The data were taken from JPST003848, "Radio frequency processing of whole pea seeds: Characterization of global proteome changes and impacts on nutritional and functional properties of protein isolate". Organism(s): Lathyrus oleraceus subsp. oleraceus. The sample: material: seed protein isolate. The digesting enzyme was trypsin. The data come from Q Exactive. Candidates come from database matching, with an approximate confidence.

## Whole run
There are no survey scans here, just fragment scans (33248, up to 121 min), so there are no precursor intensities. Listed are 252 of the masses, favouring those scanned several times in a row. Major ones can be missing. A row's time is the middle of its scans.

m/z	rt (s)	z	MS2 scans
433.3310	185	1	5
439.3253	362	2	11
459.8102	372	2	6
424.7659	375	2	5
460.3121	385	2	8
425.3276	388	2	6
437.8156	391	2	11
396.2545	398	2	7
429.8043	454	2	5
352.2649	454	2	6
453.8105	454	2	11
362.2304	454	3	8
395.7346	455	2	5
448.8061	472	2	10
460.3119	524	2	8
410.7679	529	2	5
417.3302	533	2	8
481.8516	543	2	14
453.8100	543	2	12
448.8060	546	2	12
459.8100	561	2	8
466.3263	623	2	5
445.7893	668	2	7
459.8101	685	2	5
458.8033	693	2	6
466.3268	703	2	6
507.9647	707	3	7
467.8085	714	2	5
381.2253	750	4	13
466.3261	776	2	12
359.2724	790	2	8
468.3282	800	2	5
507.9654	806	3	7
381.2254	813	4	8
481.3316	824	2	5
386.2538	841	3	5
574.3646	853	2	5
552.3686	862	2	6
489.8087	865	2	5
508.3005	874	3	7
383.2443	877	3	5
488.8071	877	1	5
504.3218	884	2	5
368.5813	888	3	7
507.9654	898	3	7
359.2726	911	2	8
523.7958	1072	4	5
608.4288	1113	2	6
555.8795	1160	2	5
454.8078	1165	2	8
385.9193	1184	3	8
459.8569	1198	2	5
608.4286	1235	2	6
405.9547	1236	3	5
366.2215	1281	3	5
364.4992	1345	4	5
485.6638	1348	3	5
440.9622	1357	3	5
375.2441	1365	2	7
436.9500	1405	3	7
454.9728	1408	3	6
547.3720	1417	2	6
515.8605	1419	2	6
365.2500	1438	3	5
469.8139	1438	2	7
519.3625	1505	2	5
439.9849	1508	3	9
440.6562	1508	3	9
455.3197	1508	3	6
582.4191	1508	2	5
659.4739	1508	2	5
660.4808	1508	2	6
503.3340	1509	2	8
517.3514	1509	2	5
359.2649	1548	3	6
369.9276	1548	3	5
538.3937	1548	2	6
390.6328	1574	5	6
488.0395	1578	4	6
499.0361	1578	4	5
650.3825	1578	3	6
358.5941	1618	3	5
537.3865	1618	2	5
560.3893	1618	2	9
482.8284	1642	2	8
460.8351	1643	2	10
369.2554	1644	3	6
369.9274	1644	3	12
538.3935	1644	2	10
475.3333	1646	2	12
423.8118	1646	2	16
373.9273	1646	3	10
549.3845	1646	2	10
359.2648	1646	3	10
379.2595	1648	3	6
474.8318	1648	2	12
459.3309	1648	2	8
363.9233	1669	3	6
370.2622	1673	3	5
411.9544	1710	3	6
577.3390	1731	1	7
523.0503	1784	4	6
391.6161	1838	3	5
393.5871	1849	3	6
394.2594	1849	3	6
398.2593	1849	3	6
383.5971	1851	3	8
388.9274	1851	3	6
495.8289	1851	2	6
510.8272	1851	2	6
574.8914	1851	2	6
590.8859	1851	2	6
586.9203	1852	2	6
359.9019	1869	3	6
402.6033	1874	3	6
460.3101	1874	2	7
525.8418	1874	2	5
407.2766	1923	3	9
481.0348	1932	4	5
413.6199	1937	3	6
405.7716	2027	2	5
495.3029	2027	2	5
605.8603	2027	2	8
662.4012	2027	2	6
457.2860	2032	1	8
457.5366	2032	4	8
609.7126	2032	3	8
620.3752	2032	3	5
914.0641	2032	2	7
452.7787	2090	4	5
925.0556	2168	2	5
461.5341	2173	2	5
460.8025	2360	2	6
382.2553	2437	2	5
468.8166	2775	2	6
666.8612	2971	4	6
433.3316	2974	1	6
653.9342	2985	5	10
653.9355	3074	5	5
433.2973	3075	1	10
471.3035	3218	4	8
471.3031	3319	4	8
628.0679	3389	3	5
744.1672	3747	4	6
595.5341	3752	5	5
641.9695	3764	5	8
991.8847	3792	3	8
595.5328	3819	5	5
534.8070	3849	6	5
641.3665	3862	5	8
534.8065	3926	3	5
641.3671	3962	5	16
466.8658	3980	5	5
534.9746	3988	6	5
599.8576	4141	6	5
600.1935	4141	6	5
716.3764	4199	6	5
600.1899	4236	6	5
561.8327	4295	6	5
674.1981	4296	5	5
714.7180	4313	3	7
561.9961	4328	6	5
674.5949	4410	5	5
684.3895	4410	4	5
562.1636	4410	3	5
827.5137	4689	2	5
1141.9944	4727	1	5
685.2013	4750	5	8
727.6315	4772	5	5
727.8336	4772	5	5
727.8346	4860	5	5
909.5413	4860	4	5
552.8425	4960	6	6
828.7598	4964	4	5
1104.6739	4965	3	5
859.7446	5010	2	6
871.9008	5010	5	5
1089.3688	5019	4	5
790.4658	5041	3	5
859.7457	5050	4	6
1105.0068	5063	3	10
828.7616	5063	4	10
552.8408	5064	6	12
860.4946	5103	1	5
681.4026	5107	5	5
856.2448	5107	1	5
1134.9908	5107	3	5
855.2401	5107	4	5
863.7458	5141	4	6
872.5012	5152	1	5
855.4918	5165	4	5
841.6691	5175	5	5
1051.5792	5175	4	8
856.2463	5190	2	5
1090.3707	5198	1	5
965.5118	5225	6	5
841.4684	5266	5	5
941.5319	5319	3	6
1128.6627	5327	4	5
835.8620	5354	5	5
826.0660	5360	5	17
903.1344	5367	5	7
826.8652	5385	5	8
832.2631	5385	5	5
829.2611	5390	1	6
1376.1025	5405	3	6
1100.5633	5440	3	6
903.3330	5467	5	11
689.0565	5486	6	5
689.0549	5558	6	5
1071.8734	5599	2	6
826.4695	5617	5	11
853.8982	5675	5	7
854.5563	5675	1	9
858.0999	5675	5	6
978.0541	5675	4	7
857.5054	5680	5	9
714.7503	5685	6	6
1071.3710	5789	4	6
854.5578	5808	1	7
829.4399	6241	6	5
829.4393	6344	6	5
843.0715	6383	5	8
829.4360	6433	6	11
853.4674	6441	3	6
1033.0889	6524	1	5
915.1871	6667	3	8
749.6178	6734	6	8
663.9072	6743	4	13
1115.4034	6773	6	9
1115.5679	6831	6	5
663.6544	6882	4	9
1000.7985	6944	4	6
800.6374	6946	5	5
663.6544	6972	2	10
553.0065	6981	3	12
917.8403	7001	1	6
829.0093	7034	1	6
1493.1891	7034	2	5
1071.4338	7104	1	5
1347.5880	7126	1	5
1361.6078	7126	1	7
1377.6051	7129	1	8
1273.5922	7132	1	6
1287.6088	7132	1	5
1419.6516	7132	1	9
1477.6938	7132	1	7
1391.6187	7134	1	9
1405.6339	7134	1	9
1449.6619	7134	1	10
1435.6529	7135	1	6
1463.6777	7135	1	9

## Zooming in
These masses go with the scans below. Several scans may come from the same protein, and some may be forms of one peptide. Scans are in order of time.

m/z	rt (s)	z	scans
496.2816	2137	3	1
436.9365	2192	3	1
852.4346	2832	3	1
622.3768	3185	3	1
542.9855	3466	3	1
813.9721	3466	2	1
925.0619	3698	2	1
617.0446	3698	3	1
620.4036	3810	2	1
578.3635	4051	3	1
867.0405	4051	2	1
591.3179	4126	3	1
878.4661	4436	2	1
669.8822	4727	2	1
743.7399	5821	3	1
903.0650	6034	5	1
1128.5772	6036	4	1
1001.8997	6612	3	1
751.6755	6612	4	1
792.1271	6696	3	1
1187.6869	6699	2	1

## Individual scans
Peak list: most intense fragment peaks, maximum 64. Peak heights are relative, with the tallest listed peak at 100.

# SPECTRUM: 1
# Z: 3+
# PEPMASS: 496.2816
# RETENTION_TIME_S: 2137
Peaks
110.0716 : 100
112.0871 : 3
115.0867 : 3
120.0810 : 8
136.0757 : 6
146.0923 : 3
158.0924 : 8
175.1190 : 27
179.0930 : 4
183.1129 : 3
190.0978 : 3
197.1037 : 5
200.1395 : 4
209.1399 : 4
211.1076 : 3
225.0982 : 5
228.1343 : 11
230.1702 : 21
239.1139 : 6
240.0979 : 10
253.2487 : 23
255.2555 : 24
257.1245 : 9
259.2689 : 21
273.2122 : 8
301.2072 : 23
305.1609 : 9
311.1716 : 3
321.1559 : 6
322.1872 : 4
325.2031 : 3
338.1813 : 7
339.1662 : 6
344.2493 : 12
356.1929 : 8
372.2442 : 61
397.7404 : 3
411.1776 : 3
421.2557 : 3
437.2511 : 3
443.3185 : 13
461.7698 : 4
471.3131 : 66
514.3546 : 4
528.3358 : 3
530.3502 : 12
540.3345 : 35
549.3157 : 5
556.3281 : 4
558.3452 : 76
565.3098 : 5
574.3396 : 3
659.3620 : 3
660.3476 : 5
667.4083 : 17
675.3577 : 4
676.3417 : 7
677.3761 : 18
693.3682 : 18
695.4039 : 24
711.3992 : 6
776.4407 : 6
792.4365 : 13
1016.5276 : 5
Suggested sequence: unassigned

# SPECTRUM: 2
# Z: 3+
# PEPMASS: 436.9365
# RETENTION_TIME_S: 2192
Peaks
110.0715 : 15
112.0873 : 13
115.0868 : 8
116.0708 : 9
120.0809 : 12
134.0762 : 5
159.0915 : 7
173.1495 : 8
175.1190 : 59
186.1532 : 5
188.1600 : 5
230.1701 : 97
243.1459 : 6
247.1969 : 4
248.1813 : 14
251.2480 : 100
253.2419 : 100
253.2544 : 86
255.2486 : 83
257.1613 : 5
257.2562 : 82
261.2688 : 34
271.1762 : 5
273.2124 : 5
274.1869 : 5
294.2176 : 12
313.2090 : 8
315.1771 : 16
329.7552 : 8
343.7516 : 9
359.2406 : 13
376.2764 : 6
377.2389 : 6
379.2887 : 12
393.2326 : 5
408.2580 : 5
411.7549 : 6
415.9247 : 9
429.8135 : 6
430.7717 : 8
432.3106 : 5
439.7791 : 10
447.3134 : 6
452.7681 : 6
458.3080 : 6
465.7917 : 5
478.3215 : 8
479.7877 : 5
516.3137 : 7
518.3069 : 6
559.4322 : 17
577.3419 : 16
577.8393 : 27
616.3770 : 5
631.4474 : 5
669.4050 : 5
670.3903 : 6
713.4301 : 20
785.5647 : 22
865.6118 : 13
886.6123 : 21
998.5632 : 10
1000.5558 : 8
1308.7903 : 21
Suggested sequence: [+229.1629]-K[+229.1629]VVTC[+45.9877]VR
ID confidence: good, 90%
Assigned peaks:
- 175.1190: y1+
- 274.1869: y2+
- 294.2176: b1++
- 343.7516: b2++
- 785.5647: b3+
- 886.6123: b4+
- 518.3069: b5++
- 257.1613: y2-NH3+
- 559.4322: a1+
- 1308.7903: parent+
- 112.0873: immonium R-NH3
- 230.1701: tag ion

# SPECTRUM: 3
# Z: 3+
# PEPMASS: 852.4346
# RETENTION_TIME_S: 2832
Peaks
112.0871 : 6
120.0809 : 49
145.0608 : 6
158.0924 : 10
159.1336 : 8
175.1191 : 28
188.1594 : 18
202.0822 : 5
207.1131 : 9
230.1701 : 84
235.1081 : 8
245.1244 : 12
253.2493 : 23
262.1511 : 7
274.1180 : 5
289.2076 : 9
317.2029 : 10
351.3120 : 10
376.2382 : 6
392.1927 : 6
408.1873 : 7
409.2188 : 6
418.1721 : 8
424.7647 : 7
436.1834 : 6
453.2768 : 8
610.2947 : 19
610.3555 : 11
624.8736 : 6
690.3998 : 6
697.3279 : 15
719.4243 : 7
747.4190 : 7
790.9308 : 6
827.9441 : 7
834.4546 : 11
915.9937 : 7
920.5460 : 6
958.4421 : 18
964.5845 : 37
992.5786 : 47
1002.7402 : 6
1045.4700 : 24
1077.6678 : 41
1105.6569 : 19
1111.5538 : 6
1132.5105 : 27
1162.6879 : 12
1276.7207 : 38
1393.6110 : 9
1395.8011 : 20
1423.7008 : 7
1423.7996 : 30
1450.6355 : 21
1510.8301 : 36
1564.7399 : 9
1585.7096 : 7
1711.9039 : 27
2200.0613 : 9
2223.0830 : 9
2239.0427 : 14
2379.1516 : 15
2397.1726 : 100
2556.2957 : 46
Suggested sequence: [TMT6plex]-SSSK[TMT6plex]GSLGGGFSSGGFSGGSFSR
ID confidence: firm, 99%
Assigned peaks:
- 175.1191: y1+
- 262.1511: y2+
- 409.2188: y3+
- 610.2947: y6+
- 697.3279: y7+
- 958.4421: y10+
- 1045.4700: y11+
- 1132.5105: y12+
- 1393.6110: y15+
- 1450.6355: y16+
- 317.2029: b1+
- 424.7647: b4++
- 453.2768: b5++
- 992.5786: b6+
- 1105.6569: b7+
- 1162.6879: b8+
- 610.3555: b9++
- 1276.7207: b10+
- 1423.7996: b11+
- 1510.8301: b12+
- 827.9441: b14++
- 1711.9039: b15+
- 158.0924: y1-NH3+
- 245.1244: y2-NH3+
- 392.1927: y3-NH3+
- 289.2076: a1+
- 376.2382: a2+
- 964.5845: a6+
- 1077.6678: a7+
- 1395.8011: a11+
- 145.0608: int GS
- 202.0822: int SGG
- 207.1131: int FS-CO
- 235.1081: int FS
- 112.0871: immonium R-NH3
- 120.0809: immonium F
- 230.1701: tag ion

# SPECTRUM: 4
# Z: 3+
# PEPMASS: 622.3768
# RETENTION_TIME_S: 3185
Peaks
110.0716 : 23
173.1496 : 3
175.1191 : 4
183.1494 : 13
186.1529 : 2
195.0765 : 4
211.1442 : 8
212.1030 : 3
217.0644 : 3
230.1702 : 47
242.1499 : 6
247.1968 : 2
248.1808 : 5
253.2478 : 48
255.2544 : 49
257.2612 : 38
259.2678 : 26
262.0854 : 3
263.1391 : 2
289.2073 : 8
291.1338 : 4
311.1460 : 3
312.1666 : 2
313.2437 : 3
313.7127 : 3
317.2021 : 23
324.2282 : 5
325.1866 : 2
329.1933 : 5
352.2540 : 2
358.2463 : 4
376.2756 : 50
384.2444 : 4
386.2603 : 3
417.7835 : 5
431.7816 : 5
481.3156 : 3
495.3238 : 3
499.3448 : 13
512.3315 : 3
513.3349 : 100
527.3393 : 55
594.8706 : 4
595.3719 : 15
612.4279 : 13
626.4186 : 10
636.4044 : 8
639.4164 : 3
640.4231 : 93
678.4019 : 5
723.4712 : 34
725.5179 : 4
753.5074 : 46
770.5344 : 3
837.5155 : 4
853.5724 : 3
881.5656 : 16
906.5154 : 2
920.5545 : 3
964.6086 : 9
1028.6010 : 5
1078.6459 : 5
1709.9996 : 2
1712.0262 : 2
Suggested sequence: [TMT6plex]-SPLLLQM[Oxidation]NPIHK[TMT6plex]
ID confidence: firm, 99%
Assigned peaks:
- 376.2756: y1+
- 513.3349: y2+
- 626.4186: y3+
- 313.7127: y3++
- 723.4712: y4+
- 837.5155: y5+
- 317.2021: b1+
- 527.3393: b3+
- 640.4231: b4+
- 753.5074: b5+
- 881.5656: b6+
- 1028.6010: b7+
- 495.3238: y2-H2O+
- 920.5545: y6-CH4SO+
- 964.6086: b7-CH4SO+
- 1078.6459: b8-CH4SO+
- 289.2073: a1+
- 386.2603: a2+
- 499.3448: a3+
- 612.4279: a4+
- 853.5724: a6+
- 183.1494: int PL-CO
- 211.1442: int PL
- 212.1030: int NP
- 242.1499: int LQ
- 262.0854: int M[Oxidation]N
- 324.2282: int PLL
- 325.1866: int NPI
- 110.0716: immonium H
- 230.1702: tag ion

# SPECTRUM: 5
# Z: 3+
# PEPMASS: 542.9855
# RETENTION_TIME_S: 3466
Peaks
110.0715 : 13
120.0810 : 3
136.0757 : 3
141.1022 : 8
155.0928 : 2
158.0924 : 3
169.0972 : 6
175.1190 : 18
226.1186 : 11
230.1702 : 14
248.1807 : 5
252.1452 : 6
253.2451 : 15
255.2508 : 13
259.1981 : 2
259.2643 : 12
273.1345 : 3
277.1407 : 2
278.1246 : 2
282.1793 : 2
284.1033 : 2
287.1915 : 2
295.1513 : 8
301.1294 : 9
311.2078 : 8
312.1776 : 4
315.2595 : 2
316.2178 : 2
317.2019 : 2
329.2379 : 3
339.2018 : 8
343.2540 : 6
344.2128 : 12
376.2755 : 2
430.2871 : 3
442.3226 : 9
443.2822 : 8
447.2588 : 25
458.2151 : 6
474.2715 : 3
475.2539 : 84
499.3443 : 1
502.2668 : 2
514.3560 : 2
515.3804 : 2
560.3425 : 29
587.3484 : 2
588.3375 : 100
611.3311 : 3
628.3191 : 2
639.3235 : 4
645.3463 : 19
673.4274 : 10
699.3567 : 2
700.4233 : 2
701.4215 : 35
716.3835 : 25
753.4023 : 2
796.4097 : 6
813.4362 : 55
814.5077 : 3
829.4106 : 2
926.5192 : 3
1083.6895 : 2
Suggested sequence: [TMT6plex]-GGMIILPAGIYHR
ID confidence: firm, 99%
Assigned peaks:
- 175.1190: y1+
- 312.1776: y2+
- 645.3463: y5+
- 716.3835: y6+
- 813.4362: y7+
- 926.5192: y8+
- 287.1915: b1+
- 344.2128: b2+
- 475.2539: b3+
- 588.3375: b4+
- 701.4215: b5+
- 814.5077: b6+
- 158.0924: y1-NH3+
- 295.1513: y2-NH3+
- 458.2151: y3-NH3+
- 628.3191: y5-NH3+
- 699.3567: y6-NH3+
- 796.4097: y7-NH3+
- 259.1981: a1+
- 316.2178: a2+
- 447.2588: a3+
- 560.3425: a4+
- 673.4274: a5+
- 141.1022: int PA-CO
- 169.0972: int PA
- 226.1186: int PAG
- 273.1345: int YH-CO
- 282.1793: int LPA
- 301.1294: int YH
- 339.2018: int LPAG
- 502.2668: int PAGIY
- 639.3235: int PAGIYH
- 110.0715: immonium H
- 136.0757: immonium Y
- 230.1702: tag ion

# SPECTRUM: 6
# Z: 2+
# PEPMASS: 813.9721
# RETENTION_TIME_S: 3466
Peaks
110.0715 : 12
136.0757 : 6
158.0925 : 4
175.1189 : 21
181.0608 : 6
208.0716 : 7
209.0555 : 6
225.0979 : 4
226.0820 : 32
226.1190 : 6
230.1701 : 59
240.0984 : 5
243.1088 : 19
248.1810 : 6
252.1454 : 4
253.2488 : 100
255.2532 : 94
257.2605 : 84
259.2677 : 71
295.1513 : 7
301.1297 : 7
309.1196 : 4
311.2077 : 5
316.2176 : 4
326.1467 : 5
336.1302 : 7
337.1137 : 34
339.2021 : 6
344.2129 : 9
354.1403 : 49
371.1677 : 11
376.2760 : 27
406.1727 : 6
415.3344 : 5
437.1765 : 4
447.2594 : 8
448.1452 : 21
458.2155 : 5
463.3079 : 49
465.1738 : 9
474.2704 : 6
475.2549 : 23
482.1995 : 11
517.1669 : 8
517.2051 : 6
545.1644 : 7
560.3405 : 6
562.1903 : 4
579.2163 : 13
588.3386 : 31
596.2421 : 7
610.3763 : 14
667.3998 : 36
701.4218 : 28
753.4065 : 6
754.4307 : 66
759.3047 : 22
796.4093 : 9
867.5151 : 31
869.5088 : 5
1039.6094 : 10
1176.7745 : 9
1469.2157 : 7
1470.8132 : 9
The same neutral mass as scan 5, in a different charge state and at about the same time. Recurring here: that scan's b2+, b3+, b4+, b5+ and y1+.
Suggested sequence: [TMT6plex]-GGMIILPAGIYHR
ID confidence: good, 90%
Assigned peaks:
- 175.1189: y1+
- 344.2129: b2+
- 475.2549: b3+
- 588.3386: b4+
- 701.4218: b5+
- 1039.6094: b9+
- 158.0925: y1-NH3+
- 295.1513: y2-NH3+
- 458.2155: y3-NH3+
- 796.4093: y7-NH3+
- 316.2176: a2+
- 447.2594: a3+
- 560.3405: a4+
- 110.0715: immonium H
- 136.0757: immonium Y
- 230.1701: tag ion

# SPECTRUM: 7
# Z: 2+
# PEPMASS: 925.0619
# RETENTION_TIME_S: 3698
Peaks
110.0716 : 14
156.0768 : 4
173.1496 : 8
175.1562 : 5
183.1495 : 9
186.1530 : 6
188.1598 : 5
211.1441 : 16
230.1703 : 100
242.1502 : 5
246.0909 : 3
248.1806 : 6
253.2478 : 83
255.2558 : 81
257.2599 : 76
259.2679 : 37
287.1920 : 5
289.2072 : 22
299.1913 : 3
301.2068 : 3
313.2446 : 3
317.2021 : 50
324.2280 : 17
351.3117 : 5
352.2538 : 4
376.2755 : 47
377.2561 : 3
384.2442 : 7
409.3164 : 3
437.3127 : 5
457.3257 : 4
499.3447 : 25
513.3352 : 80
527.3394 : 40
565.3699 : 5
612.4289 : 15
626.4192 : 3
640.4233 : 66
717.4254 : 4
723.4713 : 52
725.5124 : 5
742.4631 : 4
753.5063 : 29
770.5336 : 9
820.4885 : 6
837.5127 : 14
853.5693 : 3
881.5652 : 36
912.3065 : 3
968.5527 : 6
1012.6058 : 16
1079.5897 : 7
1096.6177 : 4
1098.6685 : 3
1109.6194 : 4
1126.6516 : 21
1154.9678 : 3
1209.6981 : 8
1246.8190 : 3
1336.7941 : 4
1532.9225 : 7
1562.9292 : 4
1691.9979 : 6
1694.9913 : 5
Against scan 4, this peptide measures about 16.00 Da lighter. Shared peaks include scan 4's b4+, b5+, b6+, y1+, y2+, y3+, y4+ and y5+. Moved by the same mass: scan 4's b7+ to 1012.6058.
Suggested sequence: [TMT6plex]-SPLLLQMNPIHK[TMT6plex]
ID confidence: firm, 99%
Assigned peaks:
- 376.2755: y1+
- 513.3352: y2+
- 626.4192: y3+
- 723.4713: y4+
- 837.5127: y5+
- 968.5527: y6+
- 1096.6177: y7+
- 1209.6981: y8+
- 1532.9225: y11+
- 317.2021: b1+
- 527.3394: b3+
- 640.4233: b4+
- 753.5063: b5+
- 881.5652: b6+
- 1012.6058: b7+
- 1126.6516: b8+
- 1336.7941: b10+
- 820.4885: y5-NH3+
- 1079.5897: y7-NH3+
- 1109.6194: b8-NH3+
- 289.2072: a1+
- 499.3447: a3+
- 612.4289: a4+
- 725.5124: a5+
- 853.5693: a6+
- 183.1495: int PL-CO
- 211.1441: int PL
- 242.1502: int LQ
- 246.0909: int MN
- 324.2280: int PLL
- 437.3127: int PLLL
- 565.3699: int PLLLQ
- 110.0716: immonium H
- 230.1703: tag ion

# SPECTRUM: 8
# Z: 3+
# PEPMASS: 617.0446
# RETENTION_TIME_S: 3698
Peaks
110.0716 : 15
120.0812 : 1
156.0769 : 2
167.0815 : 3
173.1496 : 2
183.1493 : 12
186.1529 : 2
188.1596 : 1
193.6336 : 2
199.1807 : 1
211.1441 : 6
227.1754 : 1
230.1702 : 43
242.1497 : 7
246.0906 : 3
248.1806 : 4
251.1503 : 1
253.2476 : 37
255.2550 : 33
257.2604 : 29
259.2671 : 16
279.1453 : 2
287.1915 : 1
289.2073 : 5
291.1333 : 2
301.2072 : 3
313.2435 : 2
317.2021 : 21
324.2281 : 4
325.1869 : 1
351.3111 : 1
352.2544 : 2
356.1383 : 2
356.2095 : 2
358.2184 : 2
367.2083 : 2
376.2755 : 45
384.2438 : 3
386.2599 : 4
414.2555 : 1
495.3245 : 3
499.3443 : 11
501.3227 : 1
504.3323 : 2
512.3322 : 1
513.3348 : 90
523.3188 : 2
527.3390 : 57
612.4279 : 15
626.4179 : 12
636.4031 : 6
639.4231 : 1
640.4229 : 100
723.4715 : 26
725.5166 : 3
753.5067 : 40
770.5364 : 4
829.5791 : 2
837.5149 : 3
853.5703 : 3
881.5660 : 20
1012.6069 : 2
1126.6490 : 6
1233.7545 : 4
Same neutral mass as scan 7, in a different charge state and at about the same time. Recurring here: that scan's b6+, b7+, b8+, y1+, y2+, y3+, y4+ and y5+.
Suggested sequence: [TMT6plex]-SPLLLQMNPIHK[TMT6plex]
ID confidence: firm, 99%
Assigned peaks:
- 376.2755: y1+
- 513.3348: y2+
- 626.4179: y3+
- 723.4715: y4+
- 837.5149: y5+
- 317.2021: b1+
- 414.2555: b2+
- 527.3390: b3+
- 640.4229: b4+
- 753.5067: b5+
- 881.5660: b6+
- 1012.6069: b7+
- 1126.6490: b8+
- 495.3245: y2-H2O+
- 289.2073: a1+
- 386.2599: a2+
- 499.3443: a3+
- 612.4279: a4+
- 725.5166: a5+
- 853.5703: a6+
- 183.1493: int PL-CO
- 199.1807: int LL-CO
- 211.1441: int PL
- 227.1754: int LL
- 242.1497: int LQ
- 246.0906: int MN
- 251.1503: int IH
- 324.2281: int PLL
- 325.1869: int NPI
- 110.0716: immonium H
- 230.1702: tag ion

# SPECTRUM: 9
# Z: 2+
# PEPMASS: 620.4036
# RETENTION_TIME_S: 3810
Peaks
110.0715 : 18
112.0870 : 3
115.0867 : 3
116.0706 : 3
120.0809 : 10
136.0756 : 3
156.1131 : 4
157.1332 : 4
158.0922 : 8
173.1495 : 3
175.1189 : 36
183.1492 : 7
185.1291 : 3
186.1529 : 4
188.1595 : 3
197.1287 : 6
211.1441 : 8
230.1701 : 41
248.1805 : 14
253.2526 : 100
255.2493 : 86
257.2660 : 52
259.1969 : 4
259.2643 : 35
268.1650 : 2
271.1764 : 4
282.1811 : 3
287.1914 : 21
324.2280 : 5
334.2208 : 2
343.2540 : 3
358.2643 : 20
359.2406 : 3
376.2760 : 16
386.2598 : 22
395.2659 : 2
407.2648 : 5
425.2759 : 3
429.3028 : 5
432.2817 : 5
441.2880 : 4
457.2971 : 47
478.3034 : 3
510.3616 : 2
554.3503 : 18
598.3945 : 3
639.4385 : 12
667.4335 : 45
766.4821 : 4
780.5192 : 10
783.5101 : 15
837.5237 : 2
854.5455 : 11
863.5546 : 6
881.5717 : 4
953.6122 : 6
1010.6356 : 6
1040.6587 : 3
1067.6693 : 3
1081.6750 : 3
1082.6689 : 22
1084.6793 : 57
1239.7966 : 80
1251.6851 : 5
Suggested sequence: [TMT6plex]-GVAPLLTALR
ID confidence: firm, 99%
Assigned peaks:
- 175.1189: y1+
- 359.2406: y3+
- 783.5101: y7+
- 854.5455: y8+
- 953.6122: y9+
- 287.1914: b1+
- 386.2598: b2+
- 457.2971: b3+
- 554.3503: b4+
- 667.4335: b5+
- 780.5192: b6+
- 881.5717: b7+
- 158.0922: y1-NH3+
- 271.1764: y2-NH3+
- 766.4821: y7-NH3+
- 837.5237: y8-NH3+
- 863.5546: b7-H2O+
- 259.1969: a1+
- 358.2643: a2+
- 429.3028: a3+
- 639.4385: a5+
- 1239.7966: parent+
- 268.1650: int VAP
- 282.1811: int APL
- 324.2280: int PLL
- 395.2659: int APLL
- 425.2759: int PLLT
- 112.0870: immonium R-NH3
- 230.1701: tag ion

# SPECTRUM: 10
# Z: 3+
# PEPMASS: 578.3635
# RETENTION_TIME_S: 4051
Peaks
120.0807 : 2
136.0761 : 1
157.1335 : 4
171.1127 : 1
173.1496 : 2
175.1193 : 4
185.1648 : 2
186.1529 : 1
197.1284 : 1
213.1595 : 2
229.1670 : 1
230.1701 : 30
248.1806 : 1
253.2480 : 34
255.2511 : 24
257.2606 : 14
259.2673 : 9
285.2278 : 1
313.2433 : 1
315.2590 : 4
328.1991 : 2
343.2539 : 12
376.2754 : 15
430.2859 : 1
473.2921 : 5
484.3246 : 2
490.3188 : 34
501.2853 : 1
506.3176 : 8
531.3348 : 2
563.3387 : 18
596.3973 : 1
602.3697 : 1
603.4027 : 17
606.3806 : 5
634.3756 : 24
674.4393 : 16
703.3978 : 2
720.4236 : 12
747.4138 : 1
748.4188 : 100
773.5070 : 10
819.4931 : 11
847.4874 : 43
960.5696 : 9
Suggested sequence: [TMT6plex]-LYGANVIVAINK[TMT6plex]
ID confidence: firm, 99%
Assigned peaks:
- 376.2754: y1+
- 490.3188: y2+
- 603.4027: y3+
- 674.4393: y4+
- 773.5070: y5+
- 343.2539: b1+
- 506.3176: b2+
- 563.3387: b3+
- 634.3756: b4+
- 748.4188: b5+
- 847.4874: b6+
- 960.5696: b7+
- 473.2921: y2-NH3+
- 315.2590: a1+
- 606.3806: a4+
- 720.4236: a5+
- 819.4931: a6+
- 171.1127: int VA
- 185.1648: int VI-CO
- 213.1595: int VI
- 136.0761: immonium Y
- 230.1701: tag ion

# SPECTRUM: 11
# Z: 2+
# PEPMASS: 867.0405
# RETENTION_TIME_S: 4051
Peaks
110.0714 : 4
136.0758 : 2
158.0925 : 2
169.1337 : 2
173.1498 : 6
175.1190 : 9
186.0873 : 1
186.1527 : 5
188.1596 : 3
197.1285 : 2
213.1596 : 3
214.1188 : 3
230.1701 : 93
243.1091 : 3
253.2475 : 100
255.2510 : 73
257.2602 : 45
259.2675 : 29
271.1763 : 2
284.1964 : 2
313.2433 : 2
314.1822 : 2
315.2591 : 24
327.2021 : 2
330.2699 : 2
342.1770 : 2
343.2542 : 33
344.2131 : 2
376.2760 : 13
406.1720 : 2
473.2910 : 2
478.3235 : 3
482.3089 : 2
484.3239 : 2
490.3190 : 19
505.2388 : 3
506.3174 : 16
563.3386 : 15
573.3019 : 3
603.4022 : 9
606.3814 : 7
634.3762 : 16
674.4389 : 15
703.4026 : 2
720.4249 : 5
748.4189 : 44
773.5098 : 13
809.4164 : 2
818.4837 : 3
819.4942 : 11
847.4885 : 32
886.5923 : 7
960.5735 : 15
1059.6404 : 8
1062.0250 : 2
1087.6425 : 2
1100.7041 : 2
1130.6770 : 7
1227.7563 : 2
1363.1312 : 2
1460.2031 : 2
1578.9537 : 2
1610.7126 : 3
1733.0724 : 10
Same neutral mass as scan 10, at another charge and at about the same time. Shared peaks include scan 10's b5+, b6+, b7+, y1+, y2+, y3+, y4+ and y5+.
Suggested sequence: [TMT6plex]-LYGANVIVAINK[TMT6plex]
ID confidence: firm, 99%
Assigned peaks:
- 376.2760: y1+
- 490.3190: y2+
- 603.4022: y3+
- 674.4389: y4+
- 773.5098: y5+
- 886.5923: y6+
- 1227.7563: y10+
- 343.2542: b1+
- 506.3174: b2+
- 563.3386: b3+
- 634.3762: b4+
- 748.4189: b5+
- 847.4885: b6+
- 960.5735: b7+
- 1059.6404: b8+
- 1130.6770: b9+
- 473.2910: y2-NH3+
- 315.2591: a1+
- 478.3235: a2+
- 606.3814: a4+
- 720.4249: a5+
- 819.4942: a6+
- 1733.0724: parent+
- 243.1091: int GAN
- 284.1964: int IVA
- 327.2021: int NVI
- 342.1770: int GANV
- 406.1720: int YGAN
- 136.0758: immonium Y
- 230.1701: tag ion

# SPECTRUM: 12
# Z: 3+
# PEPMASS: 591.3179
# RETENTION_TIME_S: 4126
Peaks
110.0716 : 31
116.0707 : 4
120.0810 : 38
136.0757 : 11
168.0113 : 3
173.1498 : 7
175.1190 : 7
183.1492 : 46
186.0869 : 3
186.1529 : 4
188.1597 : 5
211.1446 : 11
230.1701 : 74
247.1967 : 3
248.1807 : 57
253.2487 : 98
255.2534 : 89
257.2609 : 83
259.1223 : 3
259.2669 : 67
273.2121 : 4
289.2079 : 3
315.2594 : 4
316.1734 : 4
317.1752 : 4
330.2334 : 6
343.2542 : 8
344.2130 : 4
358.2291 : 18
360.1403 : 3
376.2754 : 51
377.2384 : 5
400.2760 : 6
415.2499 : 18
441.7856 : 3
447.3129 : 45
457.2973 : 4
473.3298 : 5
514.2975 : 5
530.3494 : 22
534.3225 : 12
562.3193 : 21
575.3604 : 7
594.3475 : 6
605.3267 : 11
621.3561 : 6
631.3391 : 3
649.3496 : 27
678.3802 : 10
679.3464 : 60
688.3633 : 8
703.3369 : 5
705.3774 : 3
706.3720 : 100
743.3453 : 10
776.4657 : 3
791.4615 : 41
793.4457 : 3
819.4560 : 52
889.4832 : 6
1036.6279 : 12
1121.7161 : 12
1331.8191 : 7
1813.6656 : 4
Suggested sequence: [+229.1629]-QGFSGLPIC[+45.9877]M[+15.9949]AK[+229.1629]
ID confidence: good, 90%
Assigned peaks:
- 376.2754: y1+
- 447.3129: y2+
- 594.3475: y3+
- 743.3453: y4+
- 679.3464: y10++
- 358.2291: b1+
- 415.2499: b2+
- 562.3193: b3+
- 649.3496: b4+
- 706.3720: b5+
- 819.4560: b6+
- 530.3494: y3-CH4SO+
- 889.4832: y6-CH4SO+
- 631.3391: b4-H2O+
- 688.3633: b5-H2O+
- 330.2334: a1+
- 534.3225: a3+
- 621.3561: a4+
- 678.3802: a5+
- 791.4615: a6+
- 360.1403: int PIC[+45.9877]
- 120.0810: immonium F
- 230.1701: tag ion

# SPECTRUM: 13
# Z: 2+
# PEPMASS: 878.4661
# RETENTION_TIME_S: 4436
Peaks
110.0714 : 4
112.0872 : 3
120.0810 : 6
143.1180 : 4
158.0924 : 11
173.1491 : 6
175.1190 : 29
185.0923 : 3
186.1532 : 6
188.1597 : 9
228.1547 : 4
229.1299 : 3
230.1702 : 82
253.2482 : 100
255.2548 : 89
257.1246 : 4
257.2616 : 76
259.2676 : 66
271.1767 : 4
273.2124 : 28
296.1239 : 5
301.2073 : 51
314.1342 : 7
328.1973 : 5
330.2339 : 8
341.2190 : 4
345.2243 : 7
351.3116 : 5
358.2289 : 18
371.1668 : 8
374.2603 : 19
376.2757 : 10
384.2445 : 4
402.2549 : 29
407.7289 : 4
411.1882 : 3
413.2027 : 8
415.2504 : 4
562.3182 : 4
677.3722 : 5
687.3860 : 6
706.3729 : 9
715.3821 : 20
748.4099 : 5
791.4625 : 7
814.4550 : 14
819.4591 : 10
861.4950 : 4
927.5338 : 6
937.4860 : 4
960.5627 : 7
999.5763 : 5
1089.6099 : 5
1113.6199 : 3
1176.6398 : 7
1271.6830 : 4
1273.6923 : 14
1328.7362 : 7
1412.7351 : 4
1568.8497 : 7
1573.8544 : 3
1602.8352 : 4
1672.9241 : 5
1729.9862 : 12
Compared with scan 12, the neutral mass is about 16.01 Da lighter. Recurring here: scan 12's b1+, b2+, b3+, b5+, b6+ and y1+.
Suggested sequence: [+229.1629]-QGFSGLPIC[+45.9877]MAK[+229.1629]
ID confidence: good, 90%
Assigned peaks:
- 376.2757: y1+
- 937.4860: y6+
- 358.2289: b1+
- 415.2504: b2+
- 562.3182: b3+
- 706.3729: b5+
- 819.4591: b6+
- 330.2339: a1+
- 791.4625: a6+
- 120.0810: immonium F
- 230.1702: tag ion

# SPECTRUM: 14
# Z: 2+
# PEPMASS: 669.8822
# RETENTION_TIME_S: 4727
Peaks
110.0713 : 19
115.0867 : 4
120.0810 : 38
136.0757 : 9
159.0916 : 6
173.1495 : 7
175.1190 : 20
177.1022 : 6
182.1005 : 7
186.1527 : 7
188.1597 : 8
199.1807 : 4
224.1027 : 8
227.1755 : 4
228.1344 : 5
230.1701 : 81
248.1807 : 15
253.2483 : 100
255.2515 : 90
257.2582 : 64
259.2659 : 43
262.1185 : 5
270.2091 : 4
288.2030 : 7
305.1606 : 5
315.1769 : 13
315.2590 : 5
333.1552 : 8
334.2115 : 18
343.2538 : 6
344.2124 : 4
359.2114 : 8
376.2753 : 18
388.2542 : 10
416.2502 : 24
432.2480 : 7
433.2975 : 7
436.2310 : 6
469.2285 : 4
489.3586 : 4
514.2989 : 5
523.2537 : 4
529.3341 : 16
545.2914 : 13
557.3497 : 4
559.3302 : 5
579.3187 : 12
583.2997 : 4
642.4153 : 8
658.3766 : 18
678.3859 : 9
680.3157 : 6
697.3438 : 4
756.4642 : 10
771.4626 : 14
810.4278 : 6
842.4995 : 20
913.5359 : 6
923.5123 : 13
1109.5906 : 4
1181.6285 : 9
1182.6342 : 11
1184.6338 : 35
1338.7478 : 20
Suggested sequence: [TMT6plex]-WLLNFGGFR
ID confidence: firm, 99%
Assigned peaks:
- 175.1190: y1+
- 436.2310: y4+
- 583.2997: y5+
- 697.3438: y6+
- 810.4278: y7+
- 923.5123: y8+
- 416.2502: b1+
- 529.3341: b2+
- 642.4153: b3+
- 756.4642: b4+
- 305.1606: y2-NH3+
- 680.3157: y6-NH3+
- 388.2542: a1+
- 1338.7478: parent+
- 120.0810: immonium F
- 159.0916: immonium W
- 230.1701: tag ion

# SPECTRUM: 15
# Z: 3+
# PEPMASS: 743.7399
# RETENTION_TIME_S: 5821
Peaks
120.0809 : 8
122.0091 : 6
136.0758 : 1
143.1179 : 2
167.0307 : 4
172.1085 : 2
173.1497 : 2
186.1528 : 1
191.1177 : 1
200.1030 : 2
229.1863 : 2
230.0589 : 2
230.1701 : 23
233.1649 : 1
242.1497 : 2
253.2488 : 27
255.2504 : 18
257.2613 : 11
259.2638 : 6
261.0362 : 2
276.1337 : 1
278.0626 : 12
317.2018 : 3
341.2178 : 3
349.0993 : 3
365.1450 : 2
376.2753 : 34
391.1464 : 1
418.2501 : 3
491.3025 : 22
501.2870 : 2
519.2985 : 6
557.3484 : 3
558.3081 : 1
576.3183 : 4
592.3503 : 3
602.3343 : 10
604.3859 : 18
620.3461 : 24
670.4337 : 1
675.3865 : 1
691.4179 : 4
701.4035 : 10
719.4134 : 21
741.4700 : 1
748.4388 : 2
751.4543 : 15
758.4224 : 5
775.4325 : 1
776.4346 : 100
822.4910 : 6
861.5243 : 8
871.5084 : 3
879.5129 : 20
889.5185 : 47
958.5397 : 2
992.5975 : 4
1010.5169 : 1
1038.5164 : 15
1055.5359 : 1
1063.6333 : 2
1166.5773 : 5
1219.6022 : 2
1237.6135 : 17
Suggested sequence: [+229.1629]-STTTVGLC[+45.9877]QALGAFLDK[+229.1629]
ID confidence: good, 90%
Assigned peaks:
- 376.2753: y1+
- 491.3025: y2+
- 604.3859: y3+
- 751.4543: y4+
- 822.4910: y5+
- 879.5129: y6+
- 992.5975: y7+
- 1063.6333: y8+
- 317.2018: b1+
- 418.2501: b2+
- 519.2985: b3+
- 620.3461: b4+
- 719.4134: b5+
- 776.4346: b6+
- 889.5185: b7+
- 1038.5164: b8+
- 1166.5773: b9+
- 1237.6135: b10+
- 501.2870: b3-H2O+
- 602.3343: b4-H2O+
- 701.4035: b5-H2O+
- 758.4224: b6-H2O+
- 871.5084: b7-H2O+
- 1219.6022: b10-H2O+
- 592.3503: a4+
- 691.4179: a5+
- 748.4388: a6+
- 861.5243: a7+
- 1010.5169: a8+
- 172.1085: int QA-CO
- 200.1030: int QA
- 242.1497: int ALG
- 276.1337: int GAF
- 278.0626: int C[+45.9877]Q
- 349.0993: int C[+45.9877]QA
- 391.1464: int LC[+45.9877]Q
- 120.0809: immonium F
- 230.1701: tag ion

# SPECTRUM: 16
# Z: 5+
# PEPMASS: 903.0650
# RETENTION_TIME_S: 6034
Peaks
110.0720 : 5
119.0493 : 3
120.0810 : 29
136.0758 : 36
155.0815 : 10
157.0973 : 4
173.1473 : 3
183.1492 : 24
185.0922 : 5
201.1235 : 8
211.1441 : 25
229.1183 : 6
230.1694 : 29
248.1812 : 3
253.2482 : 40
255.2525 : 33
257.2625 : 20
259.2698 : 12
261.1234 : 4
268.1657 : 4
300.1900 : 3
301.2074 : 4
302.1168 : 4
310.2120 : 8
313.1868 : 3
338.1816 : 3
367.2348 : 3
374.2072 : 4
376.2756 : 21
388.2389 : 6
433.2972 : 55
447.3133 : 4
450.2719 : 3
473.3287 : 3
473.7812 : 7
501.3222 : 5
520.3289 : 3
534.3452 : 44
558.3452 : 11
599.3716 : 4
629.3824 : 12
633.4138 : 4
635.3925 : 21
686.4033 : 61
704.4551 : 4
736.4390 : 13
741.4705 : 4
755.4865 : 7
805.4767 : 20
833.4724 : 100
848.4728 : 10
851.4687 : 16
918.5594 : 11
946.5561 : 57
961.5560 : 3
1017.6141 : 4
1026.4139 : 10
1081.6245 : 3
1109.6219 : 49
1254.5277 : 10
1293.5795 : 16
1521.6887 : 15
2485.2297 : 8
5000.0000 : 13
Suggested sequence: [+229.1629]-ASIGAGFIYPLVGTMSTMPGLPTRPC[+45.9877]FYDIDIDTTTGK[+229.1629]
ID confidence: good, 90%
Assigned peaks:
- 376.2756: y1+
- 433.2972: y2+
- 534.3452: y3+
- 635.3925: y4+
- 736.4390: y5+
- 851.4687: y6+
- 2485.2297: y20+
- 301.2074: b1+
- 388.2389: b2+
- 501.3222: b3+
- 558.3452: b4+
- 629.3824: b5+
- 686.4033: b6+
- 833.4724: b7+
- 946.5561: b8+
- 1109.6219: b9+
- 473.3287: a3+
- 805.4767: a7+
- 918.5594: a8+
- 1081.6245: a9+
- 155.0815: int PG
- 157.0973: int VG
- 183.1492: int PL-CO
- 201.1235: int SI
- 211.1441: int PL
- 229.1183: int DI
- 261.1234: int YP
- 268.1657: int PGL
- 310.2120: int PLV
- 367.2348: int PLVG
- 374.2072: int IYP
- 120.0810: immonium F
- 136.0758: immonium Y
- 230.1694: tag ion

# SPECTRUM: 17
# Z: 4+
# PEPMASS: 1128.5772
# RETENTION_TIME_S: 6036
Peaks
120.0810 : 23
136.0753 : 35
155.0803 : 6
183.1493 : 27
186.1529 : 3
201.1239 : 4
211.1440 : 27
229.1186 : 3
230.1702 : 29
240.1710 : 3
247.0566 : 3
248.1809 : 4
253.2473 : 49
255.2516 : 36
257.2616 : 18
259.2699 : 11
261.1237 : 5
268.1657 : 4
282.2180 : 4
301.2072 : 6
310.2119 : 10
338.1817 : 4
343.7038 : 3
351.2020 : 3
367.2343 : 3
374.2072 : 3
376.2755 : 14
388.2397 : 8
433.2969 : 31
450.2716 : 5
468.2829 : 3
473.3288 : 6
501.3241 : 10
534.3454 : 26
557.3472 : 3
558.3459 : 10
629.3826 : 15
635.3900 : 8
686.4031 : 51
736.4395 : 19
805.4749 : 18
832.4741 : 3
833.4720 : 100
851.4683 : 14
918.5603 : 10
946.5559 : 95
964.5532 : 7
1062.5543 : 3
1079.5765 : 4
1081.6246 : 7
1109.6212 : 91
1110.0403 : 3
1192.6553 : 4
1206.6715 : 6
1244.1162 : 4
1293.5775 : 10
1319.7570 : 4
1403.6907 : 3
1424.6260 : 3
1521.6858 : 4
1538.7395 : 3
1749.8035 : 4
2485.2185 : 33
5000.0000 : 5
Same neutral mass as scan 16, at another charge and at about the same time. Recurring here: scan 16's b9+, y1+, y2+, y3+, y4+, y5+, y6+ and y20+.
Suggested sequence: [+229.1629]-ASIGAGFIYPLVGTMSTMPGLPTRPC[+45.9877]FYDIDIDTTTGK[+229.1629]
ID confidence: good, 90%
Assigned peaks:
- 376.2755: y1+
- 433.2969: y2+
- 534.3454: y3+
- 635.3900: y4+
- 736.4395: y5+
- 851.4683: y6+
- 964.5532: y7+
- 1079.5765: y8+
- 1192.6553: y9+
- 2485.2185: y20+
- 301.2072: b1+
- 388.2397: b2+
- 501.3241: b3+
- 558.3459: b4+
- 629.3826: b5+
- 686.4031: b6+
- 833.4720: b7+
- 946.5559: b8+
- 1109.6212: b9+
- 1206.6715: b10+
- 1319.7570: b11+
- 1062.5543: y8-NH3+
- 1749.8035: y13-NH3+
- 473.3288: a3+
- 805.4749: a7+
- 918.5603: a8+
- 1081.6246: a9+
- 155.0803: int PG
- 183.1493: int PL-CO
- 201.1239: int SI
- 211.1440: int PL
- 229.1186: int DI
- 247.0566: int PC[+45.9877]
- 261.1237: int YP
- 268.1657: int PGL
- 310.2119: int PLV
- 367.2343: int PLVG
- 374.2072: int IYP
- 468.2829: int PLVGT
- 120.0810: immonium F
- 136.0753: immonium Y
- 230.1702: tag ion

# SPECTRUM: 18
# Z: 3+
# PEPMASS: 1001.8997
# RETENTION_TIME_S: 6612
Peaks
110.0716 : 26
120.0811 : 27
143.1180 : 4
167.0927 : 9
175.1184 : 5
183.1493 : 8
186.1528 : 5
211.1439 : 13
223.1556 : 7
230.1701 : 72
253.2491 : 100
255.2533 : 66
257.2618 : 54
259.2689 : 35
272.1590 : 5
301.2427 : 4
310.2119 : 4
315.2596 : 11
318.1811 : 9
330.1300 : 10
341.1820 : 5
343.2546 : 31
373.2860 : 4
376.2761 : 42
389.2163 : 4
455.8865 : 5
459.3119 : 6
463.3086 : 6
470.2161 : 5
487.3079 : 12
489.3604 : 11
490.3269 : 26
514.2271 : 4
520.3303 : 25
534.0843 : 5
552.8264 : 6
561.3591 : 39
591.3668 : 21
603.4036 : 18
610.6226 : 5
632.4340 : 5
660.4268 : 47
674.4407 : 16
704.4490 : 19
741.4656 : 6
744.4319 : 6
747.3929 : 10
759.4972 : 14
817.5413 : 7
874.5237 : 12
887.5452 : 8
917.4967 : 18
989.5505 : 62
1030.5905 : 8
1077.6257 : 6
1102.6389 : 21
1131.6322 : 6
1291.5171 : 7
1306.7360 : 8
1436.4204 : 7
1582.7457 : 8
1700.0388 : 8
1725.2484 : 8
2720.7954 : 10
Suggested sequence: [TMT6plex]-LFAVVDDIFGLFQGHIDNVANLK[TMT6plex]
ID confidence: firm, 99%
Assigned peaks:
- 376.2761: y1+
- 489.3604: y2+
- 603.4036: y3+
- 674.4407: y4+
- 887.5452: y6+
- 343.2546: b1+
- 490.3269: b2+
- 561.3591: b3+
- 660.4268: b4+
- 759.4972: b5+
- 874.5237: b6+
- 989.5505: b7+
- 1102.6389: b8+
- 1306.7360: b10+
- 315.2596: a1+
- 632.4340: a4+
- 318.1811: int FAV
- 330.1300: int VDD
- 389.2163: int LFQ
- 470.2161: int FQGH
- 110.0716: immonium H
- 120.0811: immonium F
- 230.1701: tag ion

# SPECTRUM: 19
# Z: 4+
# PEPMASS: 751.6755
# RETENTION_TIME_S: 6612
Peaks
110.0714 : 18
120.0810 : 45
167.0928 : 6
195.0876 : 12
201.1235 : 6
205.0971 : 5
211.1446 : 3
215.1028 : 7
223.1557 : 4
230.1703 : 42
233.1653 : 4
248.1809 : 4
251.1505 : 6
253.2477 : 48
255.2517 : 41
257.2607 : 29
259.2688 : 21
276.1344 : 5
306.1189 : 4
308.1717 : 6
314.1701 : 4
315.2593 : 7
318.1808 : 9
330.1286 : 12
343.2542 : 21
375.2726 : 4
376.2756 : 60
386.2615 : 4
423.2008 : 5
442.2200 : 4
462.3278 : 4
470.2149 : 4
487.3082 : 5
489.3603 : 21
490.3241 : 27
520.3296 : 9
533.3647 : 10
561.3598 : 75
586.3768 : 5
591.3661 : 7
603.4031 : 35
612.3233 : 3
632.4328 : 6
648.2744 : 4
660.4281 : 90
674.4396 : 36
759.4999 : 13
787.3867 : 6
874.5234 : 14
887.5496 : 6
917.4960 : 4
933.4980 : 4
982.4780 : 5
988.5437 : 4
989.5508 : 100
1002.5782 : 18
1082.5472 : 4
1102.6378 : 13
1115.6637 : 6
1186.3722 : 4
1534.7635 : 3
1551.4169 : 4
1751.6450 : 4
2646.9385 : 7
The same neutral mass as scan 18, at another charge and at about the same time. The peaks in common include scan 18's b6+, b7+, b8+, y1+, y2+, y3+, y4+ and y6+.
Suggested sequence: [TMT6plex]-LFAVVDDIFGLFQGHIDNVANLK[TMT6plex]
ID confidence: firm, 99%
Assigned peaks:
- 376.2756: y1+
- 489.3603: y2+
- 603.4031: y3+
- 674.4396: y4+
- 887.5496: y6+
- 1002.5782: y7+
- 1115.6637: y8+
- 343.2542: b1+
- 490.3241: b2+
- 561.3598: b3+
- 660.4281: b4+
- 759.4999: b5+
- 874.5234: b6+
- 989.5508: b7+
- 1102.6378: b8+
- 586.3768: y3-NH3+
- 315.2593: a1+
- 462.3278: a2+
- 533.3647: a3+
- 632.4328: a4+
- 167.0928: int GH-CO
- 195.0876: int GH
- 205.0971: int FG
- 215.1028: int VD
- 223.1557: int HI-CO
- 251.1505: int HI
- 276.1344: int FQ
- 308.1717: int GHI
- 314.1701: int VVD
- 318.1808: int FAV
- 330.1286: int VDD
- 423.2008: int GHID
- 470.2149: int FQGH
- 110.0714: immonium H
- 120.0810: immonium F
- 230.1703: tag ion

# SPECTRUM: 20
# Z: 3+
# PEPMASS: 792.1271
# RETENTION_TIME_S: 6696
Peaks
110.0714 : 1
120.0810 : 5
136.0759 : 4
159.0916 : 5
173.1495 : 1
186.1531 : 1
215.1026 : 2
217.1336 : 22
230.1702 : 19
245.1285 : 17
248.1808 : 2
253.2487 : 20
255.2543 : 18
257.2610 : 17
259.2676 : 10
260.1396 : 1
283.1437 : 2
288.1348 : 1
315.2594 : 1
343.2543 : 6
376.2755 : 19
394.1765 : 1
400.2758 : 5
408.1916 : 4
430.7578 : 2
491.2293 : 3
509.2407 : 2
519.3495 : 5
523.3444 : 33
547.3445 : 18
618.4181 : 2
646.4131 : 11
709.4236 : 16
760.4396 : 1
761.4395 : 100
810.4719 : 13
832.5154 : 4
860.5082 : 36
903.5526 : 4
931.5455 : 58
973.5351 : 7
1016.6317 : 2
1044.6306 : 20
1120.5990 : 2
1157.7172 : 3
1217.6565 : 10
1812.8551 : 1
Suggested sequence: [TMT6plex]-LGFVDVALIPFYTWFK[TMT6plex]
ID confidence: firm, 99%
Assigned peaks:
- 376.2755: y1+
- 523.3444: y2+
- 709.4236: y3+
- 810.4719: y4+
- 973.5351: y5+
- 1120.5990: y6+
- 1217.6565: y7+
- 343.2543: b1+
- 400.2758: b2+
- 547.3445: b3+
- 646.4131: b4+
- 761.4395: b5+
- 860.5082: b6+
- 931.5455: b7+
- 1044.6306: b8+
- 1157.7172: b9+
- 315.2594: a1+
- 519.3495: a3+
- 618.4181: a4+
- 832.5154: a6+
- 903.5526: a7+
- 1016.6317: a8+
- 215.1026: int VD
- 217.1336: int PF-CO
- 245.1285: int PF
- 260.1396: int TW-CO
- 288.1348: int TW
- 408.1916: int PFY
- 509.2407: int PFYT
- 120.0810: immonium F
- 136.0759: immonium Y
- 159.0916: immonium W
- 230.1702: tag ion

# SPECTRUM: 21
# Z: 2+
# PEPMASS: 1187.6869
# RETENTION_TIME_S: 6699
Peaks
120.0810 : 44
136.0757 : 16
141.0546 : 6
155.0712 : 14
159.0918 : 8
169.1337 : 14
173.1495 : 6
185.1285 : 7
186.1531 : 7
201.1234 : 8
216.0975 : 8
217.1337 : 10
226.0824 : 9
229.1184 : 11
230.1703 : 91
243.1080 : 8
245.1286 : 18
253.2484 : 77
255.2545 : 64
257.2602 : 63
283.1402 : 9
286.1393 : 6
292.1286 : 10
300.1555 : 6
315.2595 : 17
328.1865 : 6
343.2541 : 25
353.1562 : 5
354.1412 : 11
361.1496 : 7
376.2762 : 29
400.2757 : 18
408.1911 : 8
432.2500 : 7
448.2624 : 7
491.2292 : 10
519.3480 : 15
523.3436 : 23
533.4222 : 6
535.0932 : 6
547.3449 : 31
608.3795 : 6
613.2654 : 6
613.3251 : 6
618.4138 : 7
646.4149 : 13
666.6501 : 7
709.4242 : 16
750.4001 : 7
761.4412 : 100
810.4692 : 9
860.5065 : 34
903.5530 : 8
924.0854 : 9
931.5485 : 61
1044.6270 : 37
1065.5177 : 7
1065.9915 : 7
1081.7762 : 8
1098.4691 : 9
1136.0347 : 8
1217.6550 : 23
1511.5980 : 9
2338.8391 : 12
Same neutral mass as scan 20, at another charge and at about the same time. The peaks in common include that scan's b6+, b7+, b8+, y1+, y2+, y3+, y4+ and y7+.
Suggested sequence: [TMT6plex]-LGFVDVALIPFYTWFK[TMT6plex]
ID confidence: firm, 99%
Assigned peaks:
- 376.2762: y1+
- 523.3436: y2+
- 709.4242: y3+
- 810.4692: y4+
- 1217.6550: y7+
- 343.2541: b1+
- 400.2757: b2+
- 547.3449: b3+
- 646.4149: b4+
- 761.4412: b5+
- 860.5065: b6+
- 931.5485: b7+
- 1044.6270: b8+
- 315.2595: a1+
- 519.3480: a3+
- 618.4138: a4+
- 903.5530: a7+
- 185.1285: int AL
- 217.1337: int PF-CO
- 245.1286: int PF
- 286.1393: int DVA
- 408.1911: int PFY
- 120.0810: immonium F
- 136.0757: immonium Y
- 159.0918: immonium W
- 230.1703: tag ion

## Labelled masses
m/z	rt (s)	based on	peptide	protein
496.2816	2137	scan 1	no label	-
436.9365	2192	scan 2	[+229.1629]-K[+229.1629]VVTC[+45.9877]VR	formate--tetrahydrofolate ligase (A0A9D4WI23)
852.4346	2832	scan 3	[TMT6plex]-SSSK[TMT6plex]GSLGGGFSSGGFSGGSFSR	KRT10 of Homo sapiens (or a close relative), a contaminant
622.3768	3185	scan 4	[TMT6plex]-SPLLLQM[Oxidation]NPIHK[TMT6plex]	Glutathione S-transferase (A0A9D4YMK6)
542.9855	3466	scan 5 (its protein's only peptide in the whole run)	[TMT6plex]-GGMIILPAGIYHR	Acireductone dioxygenase (A0A9D4WFT0) (rests on one peptide)
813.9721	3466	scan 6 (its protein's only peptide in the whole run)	[TMT6plex]-GGMIILPAGIYHR	Acireductone dioxygenase (A0A9D4WFT0) (rests on one peptide)
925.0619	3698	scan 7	[TMT6plex]-SPLLLQMNPIHK[TMT6plex]	Glutathione S-transferase (A0A9D4YMK6)
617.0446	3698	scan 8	[TMT6plex]-SPLLLQMNPIHK[TMT6plex]	Glutathione S-transferase (A0A9D4YMK6)
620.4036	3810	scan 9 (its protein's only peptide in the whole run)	[TMT6plex]-GVAPLLTALR	COP9 signalosome complex subunit 3 (A0A9D5BGX5) (rests on one peptide)
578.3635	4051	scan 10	[TMT6plex]-LYGANVIVAINK[TMT6plex]	formate--tetrahydrofolate ligase (A0A9D4WI23)
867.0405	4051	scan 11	[TMT6plex]-LYGANVIVAINK[TMT6plex]	formate--tetrahydrofolate ligase (A0A9D4WI23)
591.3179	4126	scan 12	[+229.1629]-QGFSGLPIC[+45.9877]M[+15.9949]AK[+229.1629]	formate--tetrahydrofolate ligase (A0A9D4WI23)
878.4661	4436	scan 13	[+229.1629]-QGFSGLPIC[+45.9877]MAK[+229.1629]	formate--tetrahydrofolate ligase (A0A9D4WI23)
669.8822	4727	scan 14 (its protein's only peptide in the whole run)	[TMT6plex]-WLLNFGGFR	Protein RETICULATA-RELATED 4 (A0A9D5A168) (rests on one peptide)
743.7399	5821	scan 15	[+229.1629]-STTTVGLC[+45.9877]QALGAFLDK[+229.1629]	formate--tetrahydrofolate ligase (A0A9D4WI23)
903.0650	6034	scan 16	[+229.1629]-ASIGAGFIYPLVGTMSTMPGLPTRPC[+45.9877]FYDIDIDTTTGK[+229.1629]	formate--tetrahydrofolate ligase (A0A9D4WI23)
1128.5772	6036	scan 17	[+229.1629]-ASIGAGFIYPLVGTMSTMPGLPTRPC[+45.9877]FYDIDIDTTTGK[+229.1629]	formate--tetrahydrofolate ligase (A0A9D4WI23)
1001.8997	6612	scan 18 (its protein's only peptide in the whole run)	[TMT6plex]-LFAVVDDIFGLFQGHIDNVANLK[TMT6plex]	DUF3700 domain-containing protein (A0A9D5A732) (rests on one peptide)
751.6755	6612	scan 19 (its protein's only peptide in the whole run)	[TMT6plex]-LFAVVDDIFGLFQGHIDNVANLK[TMT6plex]	DUF3700 domain-containing protein (A0A9D5A732) (rests on one peptide)
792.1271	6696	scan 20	[TMT6plex]-LGFVDVALIPFYTWFK[TMT6plex]	Glutathione S-transferase (A0A9D4YMK6)
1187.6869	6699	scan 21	[TMT6plex]-LGFVDVALIPFYTWFK[TMT6plex]	Glutathione S-transferase (A0A9D4YMK6)

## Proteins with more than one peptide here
- Scans 2, 10, 11, 12, 13, 15, 16 and 17: 5 peptides of formate--tetrahydrofolate ligase (KIW84_066450, A0A9D4WI23). These scans cover residues 146-169, 507-518, 615-626 and 653-690 of its 695 residues.
- Scans 4, 7, 8, 20 and 21: 2 peptides of Glutathione S-transferase (KIW84_010133, A0A9D4YMK6). These scans cover residues 41-52 and 150-165 of its 219 residues.